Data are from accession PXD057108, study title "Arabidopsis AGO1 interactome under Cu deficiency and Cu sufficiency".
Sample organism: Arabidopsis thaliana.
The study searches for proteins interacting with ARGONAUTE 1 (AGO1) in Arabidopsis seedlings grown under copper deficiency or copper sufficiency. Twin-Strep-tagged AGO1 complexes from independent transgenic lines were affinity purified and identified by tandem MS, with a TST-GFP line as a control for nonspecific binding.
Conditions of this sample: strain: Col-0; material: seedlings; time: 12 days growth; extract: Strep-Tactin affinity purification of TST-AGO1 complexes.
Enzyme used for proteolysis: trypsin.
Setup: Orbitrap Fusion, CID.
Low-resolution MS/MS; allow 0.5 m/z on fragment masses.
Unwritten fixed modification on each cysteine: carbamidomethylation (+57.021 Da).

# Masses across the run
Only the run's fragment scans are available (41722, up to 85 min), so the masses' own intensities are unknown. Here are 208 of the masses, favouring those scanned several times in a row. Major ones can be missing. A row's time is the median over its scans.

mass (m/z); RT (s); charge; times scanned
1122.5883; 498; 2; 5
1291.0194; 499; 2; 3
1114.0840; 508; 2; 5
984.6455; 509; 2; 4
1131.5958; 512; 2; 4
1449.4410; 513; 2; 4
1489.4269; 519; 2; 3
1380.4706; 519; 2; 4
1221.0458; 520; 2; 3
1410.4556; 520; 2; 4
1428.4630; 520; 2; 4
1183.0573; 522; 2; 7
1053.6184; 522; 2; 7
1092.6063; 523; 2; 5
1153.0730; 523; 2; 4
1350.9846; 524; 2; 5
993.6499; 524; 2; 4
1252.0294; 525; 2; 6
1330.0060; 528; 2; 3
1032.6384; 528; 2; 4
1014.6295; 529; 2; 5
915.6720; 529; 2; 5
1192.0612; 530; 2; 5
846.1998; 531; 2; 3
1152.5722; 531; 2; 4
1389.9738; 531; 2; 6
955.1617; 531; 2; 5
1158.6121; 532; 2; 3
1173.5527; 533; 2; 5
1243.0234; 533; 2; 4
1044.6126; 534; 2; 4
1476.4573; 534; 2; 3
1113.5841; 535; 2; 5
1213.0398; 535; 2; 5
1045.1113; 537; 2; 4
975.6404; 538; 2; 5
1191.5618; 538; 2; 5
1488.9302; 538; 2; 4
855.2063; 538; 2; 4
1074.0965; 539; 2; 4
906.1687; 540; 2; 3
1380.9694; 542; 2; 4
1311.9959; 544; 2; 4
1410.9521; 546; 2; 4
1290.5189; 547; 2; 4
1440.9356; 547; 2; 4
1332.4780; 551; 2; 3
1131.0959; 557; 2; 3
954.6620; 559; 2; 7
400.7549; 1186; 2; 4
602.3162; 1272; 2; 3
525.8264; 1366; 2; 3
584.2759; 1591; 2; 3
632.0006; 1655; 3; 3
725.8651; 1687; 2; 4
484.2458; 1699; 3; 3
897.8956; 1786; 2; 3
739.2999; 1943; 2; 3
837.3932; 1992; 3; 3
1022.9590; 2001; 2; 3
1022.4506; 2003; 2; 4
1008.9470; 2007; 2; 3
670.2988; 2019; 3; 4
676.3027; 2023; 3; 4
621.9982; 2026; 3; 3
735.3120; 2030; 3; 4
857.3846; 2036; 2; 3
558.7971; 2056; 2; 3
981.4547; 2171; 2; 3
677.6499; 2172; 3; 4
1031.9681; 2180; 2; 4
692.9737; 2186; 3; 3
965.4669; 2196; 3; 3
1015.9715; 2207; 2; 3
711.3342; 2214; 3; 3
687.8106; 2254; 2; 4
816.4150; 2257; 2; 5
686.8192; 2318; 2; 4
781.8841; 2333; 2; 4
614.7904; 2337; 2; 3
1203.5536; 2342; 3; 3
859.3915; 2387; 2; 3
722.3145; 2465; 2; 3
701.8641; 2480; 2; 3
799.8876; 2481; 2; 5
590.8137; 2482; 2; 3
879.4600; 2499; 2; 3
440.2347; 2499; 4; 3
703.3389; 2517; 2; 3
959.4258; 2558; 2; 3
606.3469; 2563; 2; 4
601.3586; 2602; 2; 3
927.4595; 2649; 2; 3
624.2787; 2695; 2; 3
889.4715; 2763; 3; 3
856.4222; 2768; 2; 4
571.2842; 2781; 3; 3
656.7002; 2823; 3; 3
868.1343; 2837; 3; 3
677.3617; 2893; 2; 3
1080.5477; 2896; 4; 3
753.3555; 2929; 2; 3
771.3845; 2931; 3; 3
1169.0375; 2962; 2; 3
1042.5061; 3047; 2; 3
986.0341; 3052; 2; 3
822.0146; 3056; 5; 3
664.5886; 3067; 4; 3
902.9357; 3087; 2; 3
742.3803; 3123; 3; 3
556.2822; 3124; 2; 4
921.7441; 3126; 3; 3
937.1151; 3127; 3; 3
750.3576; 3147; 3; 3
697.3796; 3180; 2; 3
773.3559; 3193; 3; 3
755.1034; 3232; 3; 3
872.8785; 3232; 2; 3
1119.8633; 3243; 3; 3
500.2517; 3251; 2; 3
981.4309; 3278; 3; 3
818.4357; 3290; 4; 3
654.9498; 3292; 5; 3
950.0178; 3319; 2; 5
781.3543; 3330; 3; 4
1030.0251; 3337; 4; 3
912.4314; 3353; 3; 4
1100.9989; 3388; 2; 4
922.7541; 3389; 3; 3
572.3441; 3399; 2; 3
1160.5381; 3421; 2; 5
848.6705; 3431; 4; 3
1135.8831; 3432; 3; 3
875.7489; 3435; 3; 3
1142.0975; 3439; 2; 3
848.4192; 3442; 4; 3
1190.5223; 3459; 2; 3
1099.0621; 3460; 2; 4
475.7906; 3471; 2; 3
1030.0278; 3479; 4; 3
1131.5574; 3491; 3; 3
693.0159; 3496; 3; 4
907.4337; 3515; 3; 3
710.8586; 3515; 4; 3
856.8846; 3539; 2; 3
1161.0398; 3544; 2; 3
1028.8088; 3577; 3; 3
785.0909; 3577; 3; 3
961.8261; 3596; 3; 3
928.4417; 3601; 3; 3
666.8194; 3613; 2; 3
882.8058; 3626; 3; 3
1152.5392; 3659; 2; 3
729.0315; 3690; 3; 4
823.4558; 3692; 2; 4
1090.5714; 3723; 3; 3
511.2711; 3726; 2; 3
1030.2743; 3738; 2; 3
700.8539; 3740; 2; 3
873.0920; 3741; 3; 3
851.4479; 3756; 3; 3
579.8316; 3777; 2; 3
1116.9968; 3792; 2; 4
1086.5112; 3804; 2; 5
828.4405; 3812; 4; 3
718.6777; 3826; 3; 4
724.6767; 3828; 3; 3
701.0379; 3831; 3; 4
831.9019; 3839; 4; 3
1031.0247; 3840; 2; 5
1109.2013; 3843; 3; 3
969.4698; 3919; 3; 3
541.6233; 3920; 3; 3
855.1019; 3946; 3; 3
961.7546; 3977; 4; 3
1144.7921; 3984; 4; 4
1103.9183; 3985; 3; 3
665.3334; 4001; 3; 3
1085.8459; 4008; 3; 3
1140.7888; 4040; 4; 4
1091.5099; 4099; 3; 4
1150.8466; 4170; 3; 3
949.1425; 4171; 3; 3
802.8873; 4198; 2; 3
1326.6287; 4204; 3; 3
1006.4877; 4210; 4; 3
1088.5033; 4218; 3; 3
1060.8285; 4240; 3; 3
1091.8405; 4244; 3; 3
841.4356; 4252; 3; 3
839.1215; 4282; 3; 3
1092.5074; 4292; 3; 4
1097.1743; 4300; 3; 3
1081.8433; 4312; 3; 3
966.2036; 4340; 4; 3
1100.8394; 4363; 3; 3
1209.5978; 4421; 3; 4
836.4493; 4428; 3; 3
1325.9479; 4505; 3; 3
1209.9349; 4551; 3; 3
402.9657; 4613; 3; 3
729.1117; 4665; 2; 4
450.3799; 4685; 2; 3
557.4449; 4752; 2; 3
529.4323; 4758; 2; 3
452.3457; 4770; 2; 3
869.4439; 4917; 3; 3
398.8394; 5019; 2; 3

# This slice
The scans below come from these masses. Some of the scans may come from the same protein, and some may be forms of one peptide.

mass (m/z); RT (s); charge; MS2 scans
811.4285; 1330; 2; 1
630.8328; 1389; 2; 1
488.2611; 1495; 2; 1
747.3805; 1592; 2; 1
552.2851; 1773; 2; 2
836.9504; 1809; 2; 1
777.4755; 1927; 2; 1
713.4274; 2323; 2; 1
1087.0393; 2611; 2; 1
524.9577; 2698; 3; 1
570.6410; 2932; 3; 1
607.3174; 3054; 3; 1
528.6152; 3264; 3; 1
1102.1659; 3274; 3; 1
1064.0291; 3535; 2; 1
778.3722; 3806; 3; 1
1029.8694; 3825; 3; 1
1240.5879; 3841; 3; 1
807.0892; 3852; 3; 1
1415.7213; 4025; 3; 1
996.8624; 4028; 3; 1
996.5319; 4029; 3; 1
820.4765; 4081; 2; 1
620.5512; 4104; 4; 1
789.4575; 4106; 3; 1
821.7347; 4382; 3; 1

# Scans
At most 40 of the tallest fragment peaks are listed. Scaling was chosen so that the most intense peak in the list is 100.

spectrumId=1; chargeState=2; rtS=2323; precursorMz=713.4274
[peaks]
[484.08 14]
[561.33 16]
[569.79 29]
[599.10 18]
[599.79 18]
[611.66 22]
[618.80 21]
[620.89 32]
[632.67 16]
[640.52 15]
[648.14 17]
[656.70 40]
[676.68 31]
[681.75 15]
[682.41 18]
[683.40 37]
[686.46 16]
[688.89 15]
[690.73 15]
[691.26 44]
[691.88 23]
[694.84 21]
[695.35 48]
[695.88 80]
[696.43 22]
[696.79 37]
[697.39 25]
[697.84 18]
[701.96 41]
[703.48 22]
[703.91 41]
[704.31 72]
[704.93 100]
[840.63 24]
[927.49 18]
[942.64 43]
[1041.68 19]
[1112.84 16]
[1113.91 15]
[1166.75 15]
Candidates, best first:
#1 ANQAVNDKLLVLK (prob. 99%)
Protein: Alpha-glucan water dikinase 1, chloroplastic (GWD1, Q9SAC6)
Marked peaks:
484.08 → b_5
620.89 → y_11 2+
640.52 → b_12 2+
695.35 → b_7-H2O
704.31 → precursor-H2O 2+
942.64 → y_8
1041.68 → y_9
1112.84 → y_10
1166.75 → b_11

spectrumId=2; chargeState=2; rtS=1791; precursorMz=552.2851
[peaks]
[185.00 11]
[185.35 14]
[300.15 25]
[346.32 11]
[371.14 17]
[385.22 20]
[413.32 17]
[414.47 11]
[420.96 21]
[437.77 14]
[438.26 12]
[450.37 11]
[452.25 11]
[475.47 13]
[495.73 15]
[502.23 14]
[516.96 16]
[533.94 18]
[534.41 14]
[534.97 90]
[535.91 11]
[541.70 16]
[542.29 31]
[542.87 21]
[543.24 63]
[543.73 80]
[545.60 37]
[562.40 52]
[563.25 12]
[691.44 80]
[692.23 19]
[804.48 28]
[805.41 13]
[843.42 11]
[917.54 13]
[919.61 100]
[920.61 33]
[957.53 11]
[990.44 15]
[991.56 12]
Candidates, best first:
#1 IADLESEAQK (prob. 99%)
Protein: Alpha-glucan water dikinase 1, chloroplastic (GWD1, Q9SAC6)
Marked peaks:
185.35 → b_2
300.15 → b_3
346.32 → y_3
385.22 → a_4
413.32 → b_4
475.47 → y_4
495.73 → y_9 2+
542.29 → b_5
543.73 → precursor-H2O 2+
562.40 → y_5
563.25 → y_5 M+1
691.44 → y_6
804.48 → y_7
805.41 → y_7 M+1
919.61 → y_8
920.61 → y_8 M+1
957.53 → b_9
990.44 → y_9

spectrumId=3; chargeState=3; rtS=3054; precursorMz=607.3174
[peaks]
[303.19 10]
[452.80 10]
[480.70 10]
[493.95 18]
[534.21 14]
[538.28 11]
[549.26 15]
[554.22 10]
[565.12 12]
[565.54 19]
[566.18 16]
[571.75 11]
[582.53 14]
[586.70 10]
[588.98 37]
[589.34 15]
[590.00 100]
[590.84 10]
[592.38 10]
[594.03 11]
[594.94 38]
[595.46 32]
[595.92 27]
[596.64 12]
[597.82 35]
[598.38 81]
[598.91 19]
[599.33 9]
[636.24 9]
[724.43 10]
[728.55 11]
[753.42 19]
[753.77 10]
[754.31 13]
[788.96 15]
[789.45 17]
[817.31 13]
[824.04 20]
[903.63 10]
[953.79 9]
Candidates, best first:
#1 GKDRPSM(ox)DKVTTALER (prob. 60%)
Protein: Serine/threonine-protein kinase-like protein ACR4 (ACR4, Q9LX29), if the peptide is right
Marked peaks:
554.22 → b_5
565.54 → b_10 2+
588.98 → y_5
590.00 → y_10 2+
789.45 → y_7

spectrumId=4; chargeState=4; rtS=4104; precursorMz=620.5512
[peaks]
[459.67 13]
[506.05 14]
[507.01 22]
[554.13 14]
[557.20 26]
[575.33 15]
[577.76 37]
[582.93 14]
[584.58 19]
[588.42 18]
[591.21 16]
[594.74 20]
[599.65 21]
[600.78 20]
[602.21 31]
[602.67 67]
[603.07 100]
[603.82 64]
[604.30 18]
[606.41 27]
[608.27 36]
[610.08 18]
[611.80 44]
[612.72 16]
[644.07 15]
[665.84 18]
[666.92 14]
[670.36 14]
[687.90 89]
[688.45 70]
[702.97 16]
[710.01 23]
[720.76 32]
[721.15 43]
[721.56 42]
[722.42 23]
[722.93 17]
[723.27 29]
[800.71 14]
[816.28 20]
Candidates, best first:
#1 DGFVM(ox)GEGAGVLVMESLEHAMKR (prob. 90%)
Protein: 3-oxoacyl-[acyl-carrier-protein] synthase I, chloroplastic (KAS1, P52410)
Marked peaks:
575.33 → b_12 2+
665.84 → y_11 2+
687.90 → y_19 3+
720.76 → y_20 3+
800.71 → y_14 2+

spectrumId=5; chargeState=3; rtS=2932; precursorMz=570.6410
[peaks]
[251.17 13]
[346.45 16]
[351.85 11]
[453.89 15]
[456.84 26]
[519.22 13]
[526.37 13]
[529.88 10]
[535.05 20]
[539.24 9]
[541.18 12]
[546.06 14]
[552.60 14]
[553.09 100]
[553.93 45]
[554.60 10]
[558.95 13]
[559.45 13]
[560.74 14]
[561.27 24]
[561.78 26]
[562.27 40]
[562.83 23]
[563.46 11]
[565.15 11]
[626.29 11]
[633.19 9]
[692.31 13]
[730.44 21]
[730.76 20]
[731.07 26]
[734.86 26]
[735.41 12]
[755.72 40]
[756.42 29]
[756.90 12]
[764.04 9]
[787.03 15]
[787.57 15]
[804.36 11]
Candidates, best first:
#1 HLLDKIADLESEAQK (prob. 90%)
Protein: Alpha-glucan water dikinase 1, chloroplastic (GWD1, Q9SAC6)
Marked peaks:
251.17 → b_2
453.89 → b_8 2+
552.60 → y_10 2+
562.27 → y_5
730.44 → y_13 2+
787.03 → y_14 2+
804.36 → y_7

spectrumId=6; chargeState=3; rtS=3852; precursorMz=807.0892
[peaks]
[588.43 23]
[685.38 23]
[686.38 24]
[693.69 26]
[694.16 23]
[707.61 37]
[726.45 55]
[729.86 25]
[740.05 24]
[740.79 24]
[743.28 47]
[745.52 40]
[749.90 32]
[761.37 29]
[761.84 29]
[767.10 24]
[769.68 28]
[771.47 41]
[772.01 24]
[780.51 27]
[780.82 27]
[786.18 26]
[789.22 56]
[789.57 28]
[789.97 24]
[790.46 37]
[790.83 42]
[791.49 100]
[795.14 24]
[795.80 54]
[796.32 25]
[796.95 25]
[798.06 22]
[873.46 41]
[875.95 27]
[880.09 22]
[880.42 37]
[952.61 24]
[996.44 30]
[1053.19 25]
Candidates, best first:
#1 AGDAIEKLYGTAQDIEGVIRDGK (prob. 90%)
Protein: Alpha-glucan water dikinase 1, chloroplastic (GWD1, Q9SAC6)
Marked peaks:
588.43 → y_5
685.38 → b_7
726.45 → y_20 3+ or y_7-H2O
729.86 → y_14 2+
780.51 → b_8-H2O
873.46 → y_8
996.44 → y_18 2+
1053.19 → y_19 2+

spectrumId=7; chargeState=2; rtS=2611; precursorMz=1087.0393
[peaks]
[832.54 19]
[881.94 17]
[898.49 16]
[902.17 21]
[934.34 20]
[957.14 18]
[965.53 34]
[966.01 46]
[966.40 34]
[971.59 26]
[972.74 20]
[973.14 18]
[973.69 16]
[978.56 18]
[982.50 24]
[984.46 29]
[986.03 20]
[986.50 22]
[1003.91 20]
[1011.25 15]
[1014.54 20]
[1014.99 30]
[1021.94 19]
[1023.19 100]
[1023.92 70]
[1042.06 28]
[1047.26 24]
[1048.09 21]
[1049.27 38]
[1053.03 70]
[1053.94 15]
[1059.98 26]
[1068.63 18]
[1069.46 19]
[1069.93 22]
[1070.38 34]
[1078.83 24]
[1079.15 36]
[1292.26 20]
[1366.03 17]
Candidates, best first:
#1 NEGRDLAVEGNEIIREACK (prob. 60%)
Protein: Ribulose bisphosphate carboxylase large chain (rbcL, O03042), if the peptide is right
Marked peaks:
965.53 → y_17 2+
966.40 → b_9-H2O
984.46 → b_9

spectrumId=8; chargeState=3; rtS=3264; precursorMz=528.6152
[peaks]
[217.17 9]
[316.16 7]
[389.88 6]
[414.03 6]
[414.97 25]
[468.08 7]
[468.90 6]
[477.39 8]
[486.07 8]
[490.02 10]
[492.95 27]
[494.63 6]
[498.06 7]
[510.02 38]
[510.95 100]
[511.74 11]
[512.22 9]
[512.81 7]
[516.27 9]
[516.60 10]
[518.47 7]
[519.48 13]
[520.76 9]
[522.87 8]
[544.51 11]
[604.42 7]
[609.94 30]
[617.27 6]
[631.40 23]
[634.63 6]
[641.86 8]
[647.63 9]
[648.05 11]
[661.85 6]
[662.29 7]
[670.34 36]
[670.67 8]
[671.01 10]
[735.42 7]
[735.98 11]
Candidates, best first:
#1 LMNKDFGFSGILGGK (prob. 90%)
Protein: Pectin acetylesterase 11 (PAE11, Q9FH82)
Marked peaks:
217.17 → a_2
316.16 → y_7 2+
389.88 → y_8 2+
477.39 → b_8 2+
520.76 → b_9 2+
544.51 → y_6
631.40 → y_7
670.34 → y_13 2+
735.98 → y_14 2+

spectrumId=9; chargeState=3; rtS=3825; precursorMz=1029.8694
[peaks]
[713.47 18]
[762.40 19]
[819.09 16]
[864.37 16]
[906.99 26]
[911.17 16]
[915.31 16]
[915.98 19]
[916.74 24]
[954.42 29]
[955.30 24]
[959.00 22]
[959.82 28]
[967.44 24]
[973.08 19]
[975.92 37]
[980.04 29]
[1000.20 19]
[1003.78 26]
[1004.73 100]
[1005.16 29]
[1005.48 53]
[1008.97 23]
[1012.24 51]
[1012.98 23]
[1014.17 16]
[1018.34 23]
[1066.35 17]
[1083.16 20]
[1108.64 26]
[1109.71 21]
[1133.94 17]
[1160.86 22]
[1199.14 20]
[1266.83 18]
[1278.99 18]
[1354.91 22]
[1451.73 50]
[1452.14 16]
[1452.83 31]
Candidates, best first:
#1 VRGEEEIPDGAVAVLTPDMPDVLSHVSVR (prob. 60%)
Protein: Alpha-glucan water dikinase 1, chloroplastic (GWD1, Q9SAC6), if the peptide is right
Marked peaks:
819.09 → b_16 2+
915.98 → b_18-H2O 2+
1003.78 → y_19 2+
1108.64 → y_10
1109.71 → y_10 M+1
1451.73 → y_13

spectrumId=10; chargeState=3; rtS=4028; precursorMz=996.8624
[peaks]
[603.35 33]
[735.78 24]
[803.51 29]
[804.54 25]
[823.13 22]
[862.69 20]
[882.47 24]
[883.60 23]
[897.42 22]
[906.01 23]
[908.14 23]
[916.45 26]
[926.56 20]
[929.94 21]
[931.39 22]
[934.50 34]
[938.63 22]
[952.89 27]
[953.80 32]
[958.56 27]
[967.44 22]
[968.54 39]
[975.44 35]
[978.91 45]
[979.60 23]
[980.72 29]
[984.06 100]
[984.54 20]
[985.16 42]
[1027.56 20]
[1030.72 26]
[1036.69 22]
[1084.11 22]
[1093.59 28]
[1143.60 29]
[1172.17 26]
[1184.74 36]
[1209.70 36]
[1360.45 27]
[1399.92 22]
Candidates, best first:
#1 GIVPLIKVDEISQTIDSDNFTVQNSVR selected as M+1 (prob. 35%)
#2 GIVPLIKVDEISQ(deam)TIDSDNFTVQNSVR (prob. 10%)
#3 GIVPLIKVDEISQTIDSDN(deam)FTVQNSVR (prob. 5%)
Protein: Probable plastid-lipid-associated protein 2, chloroplastic (PAP2, O49629), if the peptide is right
Marked peaks (top candidate):
603.35 → y_5
803.51 → y_7
862.69 → y_15 2+
906.01 → y_16 2+
1036.69 → a_10
1143.60 → b_21 2+

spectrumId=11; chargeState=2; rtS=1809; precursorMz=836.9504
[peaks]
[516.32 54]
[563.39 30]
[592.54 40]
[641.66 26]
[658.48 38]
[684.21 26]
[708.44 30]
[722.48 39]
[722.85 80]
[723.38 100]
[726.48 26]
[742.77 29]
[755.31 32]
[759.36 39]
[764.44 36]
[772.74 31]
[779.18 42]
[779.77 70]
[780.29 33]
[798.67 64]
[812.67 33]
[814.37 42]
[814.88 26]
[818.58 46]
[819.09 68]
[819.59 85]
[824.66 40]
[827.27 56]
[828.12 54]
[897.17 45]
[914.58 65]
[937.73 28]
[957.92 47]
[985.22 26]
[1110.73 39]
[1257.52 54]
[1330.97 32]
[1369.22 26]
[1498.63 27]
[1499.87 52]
Candidates, best first:
#1 KTLDEGDQGALKEIR (prob. 90%)
Protein: Alpha-glucan water dikinase 1, chloroplastic (GWD1, Q9SAC6)
Marked peaks:
658.48 → y_5
722.48 → y_13 2+
759.36 → b_7
914.58 → y_8
1330.97 → y_12
1498.63 → b_14

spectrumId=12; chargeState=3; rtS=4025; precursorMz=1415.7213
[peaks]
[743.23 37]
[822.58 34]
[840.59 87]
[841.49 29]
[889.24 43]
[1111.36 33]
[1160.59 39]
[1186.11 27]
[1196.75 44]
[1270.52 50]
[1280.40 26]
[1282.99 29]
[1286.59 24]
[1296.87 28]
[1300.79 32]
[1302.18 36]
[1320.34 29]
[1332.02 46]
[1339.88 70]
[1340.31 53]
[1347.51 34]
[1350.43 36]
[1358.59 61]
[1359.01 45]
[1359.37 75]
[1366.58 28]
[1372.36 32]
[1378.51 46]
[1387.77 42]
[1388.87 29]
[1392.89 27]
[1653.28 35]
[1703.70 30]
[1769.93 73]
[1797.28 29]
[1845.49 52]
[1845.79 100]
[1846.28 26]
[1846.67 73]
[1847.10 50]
Candidates, best first:
#1 LLSLQPTSADVVYKEVNDSELSSPSSDNLEDAPPSISLVK selected as M+1 (prob. 35%)
#2 LLSLQPTSADVVYKEVNDSELSSPSSDN(deam)LEDAPPSISLVK (prob. 15%)
Protein: Alpha-glucan water dikinase 1, chloroplastic (GWD1, Q9SAC6), if the peptide is right
Marked peaks (top candidate):
743.23 → y_7
840.59 → y_8
841.49 → y_8 M+1
1186.11 → b_22-H2O 2+
1300.79 → y_25 2+
1340.31 → y_38 3+
1387.77 → b_13
1388.87 → b_13 M+1
1797.28 → y_34 2+
1845.79 → y_35 2+

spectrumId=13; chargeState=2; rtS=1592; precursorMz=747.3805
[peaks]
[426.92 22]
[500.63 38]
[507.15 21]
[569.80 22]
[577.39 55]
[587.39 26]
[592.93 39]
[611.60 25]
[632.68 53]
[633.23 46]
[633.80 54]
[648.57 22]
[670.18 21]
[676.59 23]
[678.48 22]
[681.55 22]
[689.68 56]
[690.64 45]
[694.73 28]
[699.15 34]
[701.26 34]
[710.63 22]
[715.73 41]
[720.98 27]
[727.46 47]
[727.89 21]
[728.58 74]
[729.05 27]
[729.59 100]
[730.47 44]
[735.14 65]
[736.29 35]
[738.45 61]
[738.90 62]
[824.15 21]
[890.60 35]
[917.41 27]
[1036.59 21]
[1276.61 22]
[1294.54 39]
Candidates, best first:
#1 AKEEQETTPVFSK (prob. 90%)
Protein: Alpha-glucan water dikinase 1, chloroplastic (GWD1, Q9SAC6)
Marked peaks:
577.39 → y_5
678.48 → y_6
738.45 → precursor-H2O 2+
917.41 → b_8
1036.59 → y_9
1276.61 → y_11-H2O
1294.54 → y_11

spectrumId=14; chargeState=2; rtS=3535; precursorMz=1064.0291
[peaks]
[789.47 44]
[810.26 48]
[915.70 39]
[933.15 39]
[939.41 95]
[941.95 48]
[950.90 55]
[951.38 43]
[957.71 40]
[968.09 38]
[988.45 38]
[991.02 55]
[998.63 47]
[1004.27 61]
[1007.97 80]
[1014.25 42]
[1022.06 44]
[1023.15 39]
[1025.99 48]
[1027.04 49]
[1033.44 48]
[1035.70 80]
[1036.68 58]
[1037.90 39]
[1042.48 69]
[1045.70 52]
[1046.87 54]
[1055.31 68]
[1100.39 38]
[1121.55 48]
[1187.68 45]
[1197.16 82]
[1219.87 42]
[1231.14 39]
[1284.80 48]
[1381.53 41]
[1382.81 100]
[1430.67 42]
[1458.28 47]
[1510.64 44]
Candidates, best first:
#1 IKDYLLMEEEFVANQER (prob. 90%)
Protein: 26S proteasome regulatory subunit 4 homolog A (RPT2A, Q9SZD4) (or a close relative)
Marked peaks:
1055.31 → precursor-H2O 2+
1121.55 → y_9
1381.53 → y_11
1510.64 → b_12

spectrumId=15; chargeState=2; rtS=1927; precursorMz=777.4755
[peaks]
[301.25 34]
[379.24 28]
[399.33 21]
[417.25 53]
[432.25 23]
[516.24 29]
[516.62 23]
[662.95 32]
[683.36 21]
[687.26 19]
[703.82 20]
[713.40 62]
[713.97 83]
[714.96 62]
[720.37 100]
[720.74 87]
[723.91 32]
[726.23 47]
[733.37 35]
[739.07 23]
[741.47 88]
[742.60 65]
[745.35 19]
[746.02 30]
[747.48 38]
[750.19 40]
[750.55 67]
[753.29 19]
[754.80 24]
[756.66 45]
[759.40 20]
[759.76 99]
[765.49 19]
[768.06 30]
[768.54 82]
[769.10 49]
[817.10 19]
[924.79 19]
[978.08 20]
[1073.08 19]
Candidates, best first:
#1 ANQAVNDKLLVLKK (prob. 60%)
Protein: Alpha-glucan water dikinase 1, chloroplastic (GWD1, Q9SAC6), if the peptide is right
Marked peaks:
713.40 → b_7 or y_6
768.54 → precursor-H2O 2+

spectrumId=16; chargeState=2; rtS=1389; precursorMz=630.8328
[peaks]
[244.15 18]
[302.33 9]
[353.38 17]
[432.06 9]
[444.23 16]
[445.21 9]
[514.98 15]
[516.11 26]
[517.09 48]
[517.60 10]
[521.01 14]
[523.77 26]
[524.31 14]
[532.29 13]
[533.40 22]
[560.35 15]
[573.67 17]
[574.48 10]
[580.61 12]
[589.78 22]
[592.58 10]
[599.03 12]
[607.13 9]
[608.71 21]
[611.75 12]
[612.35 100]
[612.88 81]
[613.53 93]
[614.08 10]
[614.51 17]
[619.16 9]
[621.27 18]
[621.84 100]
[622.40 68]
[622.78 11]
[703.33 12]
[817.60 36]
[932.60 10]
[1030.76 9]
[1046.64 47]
Candidates, best first:
#1 TLNDNGITKER (prob. 99%)
Protein: Alpha-glucan water dikinase 1, chloroplastic (GWD1, Q9SAC6)
Marked peaks:
444.23 → b_4
523.77 → y_9 2+
533.40 → y_4
580.61 → y_10 2+
621.84 → precursor-H2O 2+
703.33 → y_6
817.60 → y_7
932.60 → y_8
1046.64 → y_9

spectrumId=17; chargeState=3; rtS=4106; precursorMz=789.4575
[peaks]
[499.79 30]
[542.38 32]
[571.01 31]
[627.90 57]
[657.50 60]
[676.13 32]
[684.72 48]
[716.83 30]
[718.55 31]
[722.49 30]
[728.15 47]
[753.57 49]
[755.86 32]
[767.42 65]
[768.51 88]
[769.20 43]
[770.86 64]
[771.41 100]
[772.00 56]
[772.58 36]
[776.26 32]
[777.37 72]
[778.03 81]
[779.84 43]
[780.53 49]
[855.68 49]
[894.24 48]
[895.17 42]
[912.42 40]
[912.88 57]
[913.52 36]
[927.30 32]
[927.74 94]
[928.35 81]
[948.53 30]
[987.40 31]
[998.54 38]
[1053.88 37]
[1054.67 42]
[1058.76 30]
Candidates, best first: unassigned

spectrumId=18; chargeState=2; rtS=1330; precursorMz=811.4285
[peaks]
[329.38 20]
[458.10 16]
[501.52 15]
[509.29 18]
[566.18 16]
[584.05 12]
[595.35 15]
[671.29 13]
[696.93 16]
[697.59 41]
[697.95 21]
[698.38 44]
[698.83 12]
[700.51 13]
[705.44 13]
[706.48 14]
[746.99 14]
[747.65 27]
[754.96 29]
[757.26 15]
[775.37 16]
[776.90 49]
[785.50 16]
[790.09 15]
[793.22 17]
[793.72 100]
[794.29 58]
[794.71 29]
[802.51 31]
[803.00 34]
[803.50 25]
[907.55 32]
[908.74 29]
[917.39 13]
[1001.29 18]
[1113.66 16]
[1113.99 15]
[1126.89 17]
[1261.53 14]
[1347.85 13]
Candidates, best first:
#1 AKEEQETTPVFSKK (prob. 90%)
Protein: Alpha-glucan water dikinase 1, chloroplastic (GWD1, Q9SAC6)
Marked peaks:
329.38 → b_3
458.10 → b_4
509.29 → y_4
698.38 → b_6-NH3
705.44 → y_6
802.51 → precursor-H2O 2+
907.55 → y_8
917.39 → b_8
1113.66 → b_10
1347.85 → b_12

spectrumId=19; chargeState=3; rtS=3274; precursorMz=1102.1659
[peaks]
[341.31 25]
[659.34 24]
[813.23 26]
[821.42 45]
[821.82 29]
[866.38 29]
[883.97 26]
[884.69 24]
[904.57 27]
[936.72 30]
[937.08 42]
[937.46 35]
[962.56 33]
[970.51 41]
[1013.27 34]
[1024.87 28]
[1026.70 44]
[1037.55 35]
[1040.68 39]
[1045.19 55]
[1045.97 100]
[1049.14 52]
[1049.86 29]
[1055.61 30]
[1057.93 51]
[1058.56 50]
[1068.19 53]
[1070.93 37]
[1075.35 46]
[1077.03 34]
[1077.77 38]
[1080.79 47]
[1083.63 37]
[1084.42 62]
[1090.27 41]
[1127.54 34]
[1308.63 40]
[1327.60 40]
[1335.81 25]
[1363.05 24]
Candidates, best first:
#1 YVDKYGANVDGYSPIYNENEWSASGDVYK selected as M+1 (prob. 25%)
#2 YVDKYGANVDGYSPIYNEN(deam)EWSASGDVYK (prob. 5%)
Protein: Photosystem II 10 kDa polypeptide, chloroplastic (PSBR, P27202), if the peptide is right
Marked peaks (top candidate):
813.23 → b_15-H2O 2+ or b_15-NH3 2+
821.82 → b_15 2+
936.72 → y_16 2+
1024.87 → b_18 2+
1090.27 → y_19 2+
1327.60 → b_12-H2O

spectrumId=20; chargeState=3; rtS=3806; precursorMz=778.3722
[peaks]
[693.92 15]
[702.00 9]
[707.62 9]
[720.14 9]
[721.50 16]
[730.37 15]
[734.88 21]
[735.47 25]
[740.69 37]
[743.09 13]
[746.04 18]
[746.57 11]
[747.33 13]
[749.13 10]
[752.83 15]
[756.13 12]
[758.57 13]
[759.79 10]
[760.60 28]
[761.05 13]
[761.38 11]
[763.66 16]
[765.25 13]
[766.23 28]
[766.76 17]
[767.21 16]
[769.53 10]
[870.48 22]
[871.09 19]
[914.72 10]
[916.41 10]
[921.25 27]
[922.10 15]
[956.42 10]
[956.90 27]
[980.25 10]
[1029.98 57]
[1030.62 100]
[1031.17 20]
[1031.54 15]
Candidates, best first:
#1 ICFATCFDSGILSDLQGKDGK selected as M+1 (prob. 85%)
Protein: Alpha-glucan water dikinase 1, chloroplastic (GWD1, Q9SAC6)
Marked peaks:
740.69 → y_20 3+
870.48 → y_16 2+
956.42 → y_18 2+
1029.98 → y_19 2+

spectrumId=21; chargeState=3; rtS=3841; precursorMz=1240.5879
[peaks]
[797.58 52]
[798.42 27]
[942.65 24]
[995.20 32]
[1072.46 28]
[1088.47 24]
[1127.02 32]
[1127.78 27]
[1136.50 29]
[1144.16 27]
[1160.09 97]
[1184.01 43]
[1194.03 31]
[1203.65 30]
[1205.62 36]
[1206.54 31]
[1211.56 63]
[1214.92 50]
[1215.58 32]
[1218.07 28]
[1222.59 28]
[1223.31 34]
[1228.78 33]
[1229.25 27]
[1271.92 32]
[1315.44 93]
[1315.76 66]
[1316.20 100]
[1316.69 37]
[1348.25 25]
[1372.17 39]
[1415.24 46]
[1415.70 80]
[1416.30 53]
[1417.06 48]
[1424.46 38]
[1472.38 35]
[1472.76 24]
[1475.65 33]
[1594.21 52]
Candidates, best first:
#1 LESGFNELSISSGGGGGYGSGSGFGMISDVDPIN(deam)TKPK (prob. 70%)
Protein: Coatomer subunit delta (At5g05010, Q93Y22), if the peptide is right
Marked peaks:
1072.46 → b_10-H2O
1160.09 → y_36 3+
1228.78 → y_26 2+
1271.92 → y_27 2+
1315.44 → y_28 2+
1372.17 → y_29 2+
1415.70 → y_30 2+
1472.38 → y_31 2+
1594.21 → y_33 2+

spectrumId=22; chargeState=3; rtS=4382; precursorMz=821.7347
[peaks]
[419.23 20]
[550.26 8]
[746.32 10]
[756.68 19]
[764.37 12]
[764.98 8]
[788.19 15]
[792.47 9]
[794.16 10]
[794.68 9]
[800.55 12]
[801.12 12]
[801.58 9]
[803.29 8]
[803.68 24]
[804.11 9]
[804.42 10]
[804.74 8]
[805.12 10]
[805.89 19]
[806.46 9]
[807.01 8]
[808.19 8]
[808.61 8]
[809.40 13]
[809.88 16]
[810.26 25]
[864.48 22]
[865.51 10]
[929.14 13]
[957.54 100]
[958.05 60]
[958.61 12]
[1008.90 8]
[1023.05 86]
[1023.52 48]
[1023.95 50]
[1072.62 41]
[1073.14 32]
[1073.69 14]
Candidates, best first:
#1 DGFVMGEGAGVLVMESLEHAMKR (prob. 60%)
Protein: 3-oxoacyl-[acyl-carrier-protein] synthase I, chloroplastic (KAS1, P52410), if the peptide is right
Marked peaks:
419.23 → b_4
550.26 → b_5
800.55 → y_14 2+
864.48 → y_16 2+ or b_9
929.14 → y_17 2+
957.54 → y_18 2+
1023.05 → y_19 2+
1072.62 → y_20 2+

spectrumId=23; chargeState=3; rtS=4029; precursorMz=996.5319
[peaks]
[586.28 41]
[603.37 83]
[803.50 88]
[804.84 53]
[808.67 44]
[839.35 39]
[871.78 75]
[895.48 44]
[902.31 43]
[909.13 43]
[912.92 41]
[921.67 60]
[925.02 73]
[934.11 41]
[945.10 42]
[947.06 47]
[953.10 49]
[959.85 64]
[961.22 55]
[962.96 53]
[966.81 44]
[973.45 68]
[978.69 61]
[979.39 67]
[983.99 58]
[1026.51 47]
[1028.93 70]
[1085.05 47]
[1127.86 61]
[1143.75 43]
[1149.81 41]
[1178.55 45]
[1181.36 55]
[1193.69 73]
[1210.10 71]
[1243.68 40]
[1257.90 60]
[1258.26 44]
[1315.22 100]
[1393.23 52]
Candidates, best first:
#1 GIVPLIKVDEISQTIDSDNFTVQNSVR (prob. 60%)
Protein: Probable plastid-lipid-associated protein 2, chloroplastic (PAP2, O49629), if the peptide is right
Marked peaks:
603.37 → y_5
803.50 → y_7
962.96 → b_18 2+ or y_17 2+
1143.75 → b_21 2+

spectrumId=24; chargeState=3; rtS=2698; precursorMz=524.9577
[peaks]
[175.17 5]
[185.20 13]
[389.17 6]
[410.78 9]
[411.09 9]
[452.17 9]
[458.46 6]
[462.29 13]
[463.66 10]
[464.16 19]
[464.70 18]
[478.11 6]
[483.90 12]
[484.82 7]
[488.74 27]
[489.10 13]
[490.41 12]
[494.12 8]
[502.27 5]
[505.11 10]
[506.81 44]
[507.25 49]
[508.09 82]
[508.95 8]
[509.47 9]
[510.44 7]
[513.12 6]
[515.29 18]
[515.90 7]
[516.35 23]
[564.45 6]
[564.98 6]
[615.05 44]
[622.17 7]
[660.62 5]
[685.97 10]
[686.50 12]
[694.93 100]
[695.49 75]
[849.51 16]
Candidates, best first: no reliable match

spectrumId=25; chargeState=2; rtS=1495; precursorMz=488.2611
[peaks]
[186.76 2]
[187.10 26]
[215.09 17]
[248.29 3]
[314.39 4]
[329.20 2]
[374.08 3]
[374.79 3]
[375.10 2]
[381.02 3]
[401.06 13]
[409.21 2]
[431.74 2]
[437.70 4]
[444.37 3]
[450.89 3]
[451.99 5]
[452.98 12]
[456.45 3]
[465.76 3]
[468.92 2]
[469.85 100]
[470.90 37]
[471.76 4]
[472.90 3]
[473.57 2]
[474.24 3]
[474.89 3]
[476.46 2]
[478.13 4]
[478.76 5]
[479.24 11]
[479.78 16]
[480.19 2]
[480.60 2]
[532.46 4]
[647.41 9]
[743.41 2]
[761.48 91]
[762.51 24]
Relative to scan 16, the neutral mass is about 285.14 Da lighter. Shared peaks include that scan's b_4. Moved by the same mass: that scan's y_4 to 248.29 (y_2 here), y_7 to 532.46 (y_5 here), y_8 to 647.41 (y_6 here), y_9 to 761.48 (y_7 here).
Candidates, best first:
#1 TLNDNGITK (prob. 98%)
Protein: Alpha-glucan water dikinase 1, chloroplastic (GWD1, Q9SAC6)
Marked peaks:
187.10 → a_2
215.09 → b_2
248.29 → y_2
444.37 → b_4
479.24 → precursor-H2O 2+
532.46 → y_5
647.41 → y_6
761.48 → y_7
762.51 → y_7 M+1

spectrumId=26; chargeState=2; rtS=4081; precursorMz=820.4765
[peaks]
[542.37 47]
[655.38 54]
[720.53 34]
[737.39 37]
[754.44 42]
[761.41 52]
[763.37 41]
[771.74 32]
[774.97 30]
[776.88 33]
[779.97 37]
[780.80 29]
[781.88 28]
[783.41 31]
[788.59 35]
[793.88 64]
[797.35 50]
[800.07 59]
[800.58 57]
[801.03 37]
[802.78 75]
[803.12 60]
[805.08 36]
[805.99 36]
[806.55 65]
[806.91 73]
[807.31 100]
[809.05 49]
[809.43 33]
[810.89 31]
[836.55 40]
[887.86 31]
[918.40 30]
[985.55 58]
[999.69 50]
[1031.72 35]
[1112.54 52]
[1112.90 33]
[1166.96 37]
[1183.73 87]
Candidates, best first:
#1 ETLIAGGPFVLPLANK (prob. 90%)
Protein: 1-deoxy-D-xylulose 5-phosphate reductoisomerase, chloroplastic (DXR, Q9XFS9)
Marked peaks:
542.37 → y_5
655.38 → y_6
754.44 → y_7
985.55 → b_10
1112.54 → y_11
1183.73 → y_12

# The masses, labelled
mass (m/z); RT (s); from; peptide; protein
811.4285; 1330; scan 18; AKEEQETTPVFSKK; GWD1
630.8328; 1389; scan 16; TLNDNGITKER; GWD1
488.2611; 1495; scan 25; TLNDNGITK; GWD1
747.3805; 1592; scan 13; AKEEQETTPVFSK; GWD1
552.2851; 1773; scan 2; IADLESEAQK; GWD1
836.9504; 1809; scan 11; KTLDEGDQGALKEIR; GWD1
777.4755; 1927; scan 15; ANQAVNDKLLVLKK (uncertain); GWD1, if the peptide is right
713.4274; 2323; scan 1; ANQAVNDKLLVLK; GWD1
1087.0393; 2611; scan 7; NEGRDLAVEGNEIIREACK (uncertain); rbcL, if the peptide is right
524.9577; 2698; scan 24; unknown; -
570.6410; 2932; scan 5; HLLDKIADLESEAQK; GWD1
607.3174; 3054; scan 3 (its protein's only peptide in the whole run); GKDRPSM(ox)DKVTTALER (uncertain); ACR4, if the peptide is right (rests on one peptide)
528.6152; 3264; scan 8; LMNKDFGFSGILGGK; PAE11
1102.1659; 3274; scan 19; YVDKYGANVDGYSPIYNENEWSASGDVYK selected as M+1 (only a guess); PSBR, if the peptide is right
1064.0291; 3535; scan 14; IKDYLLMEEEFVANQER; RPT2A (or a close relative)
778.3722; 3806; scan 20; ICFATCFDSGILSDLQGKDGK selected as M+1; GWD1
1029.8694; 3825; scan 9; VRGEEEIPDGAVAVLTPDMPDVLSHVSVR (uncertain); GWD1, if the peptide is right
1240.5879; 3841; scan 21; LESGFNELSISSGGGGGYGSGSGFGMISDVDPIN(deam)TKPK (uncertain); At5g05010, if the peptide is right
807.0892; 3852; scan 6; AGDAIEKLYGTAQDIEGVIRDGK; GWD1
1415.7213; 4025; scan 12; LLSLQPTSADVVYKEVNDSELSSPSSDNLEDAPPSISLVK selected as M+1 (only a guess); GWD1, if the peptide is right
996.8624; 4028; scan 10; GIVPLIKVDEISQTIDSDNFTVQNSVR selected as M+1 (only a guess); PAP2, if the peptide is right
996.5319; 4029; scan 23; GIVPLIKVDEISQTIDSDNFTVQNSVR (uncertain); PAP2, if the peptide is right
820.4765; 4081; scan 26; ETLIAGGPFVLPLANK; DXR
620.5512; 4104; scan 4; DGFVM(ox)GEGAGVLVMESLEHAMKR; KAS1
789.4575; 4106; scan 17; unknown; -
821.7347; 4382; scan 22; DGFVMGEGAGVLVMESLEHAMKR (uncertain); KAS1, if the peptide is right

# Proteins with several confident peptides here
- Scans 1, 2, 5, 6, 11, 13, 16, 18, 20 and 25: 10 peptides of Alpha-glucan water dikinase 1, chloroplastic (GWD1, Q9SAC6). These scans cover residues 347-360, 496-510, 662-672, 1014-1034, 1132-1159 and 1367-1389 of its 1399 residues. Scans 9, 12 and 15 may belong here too.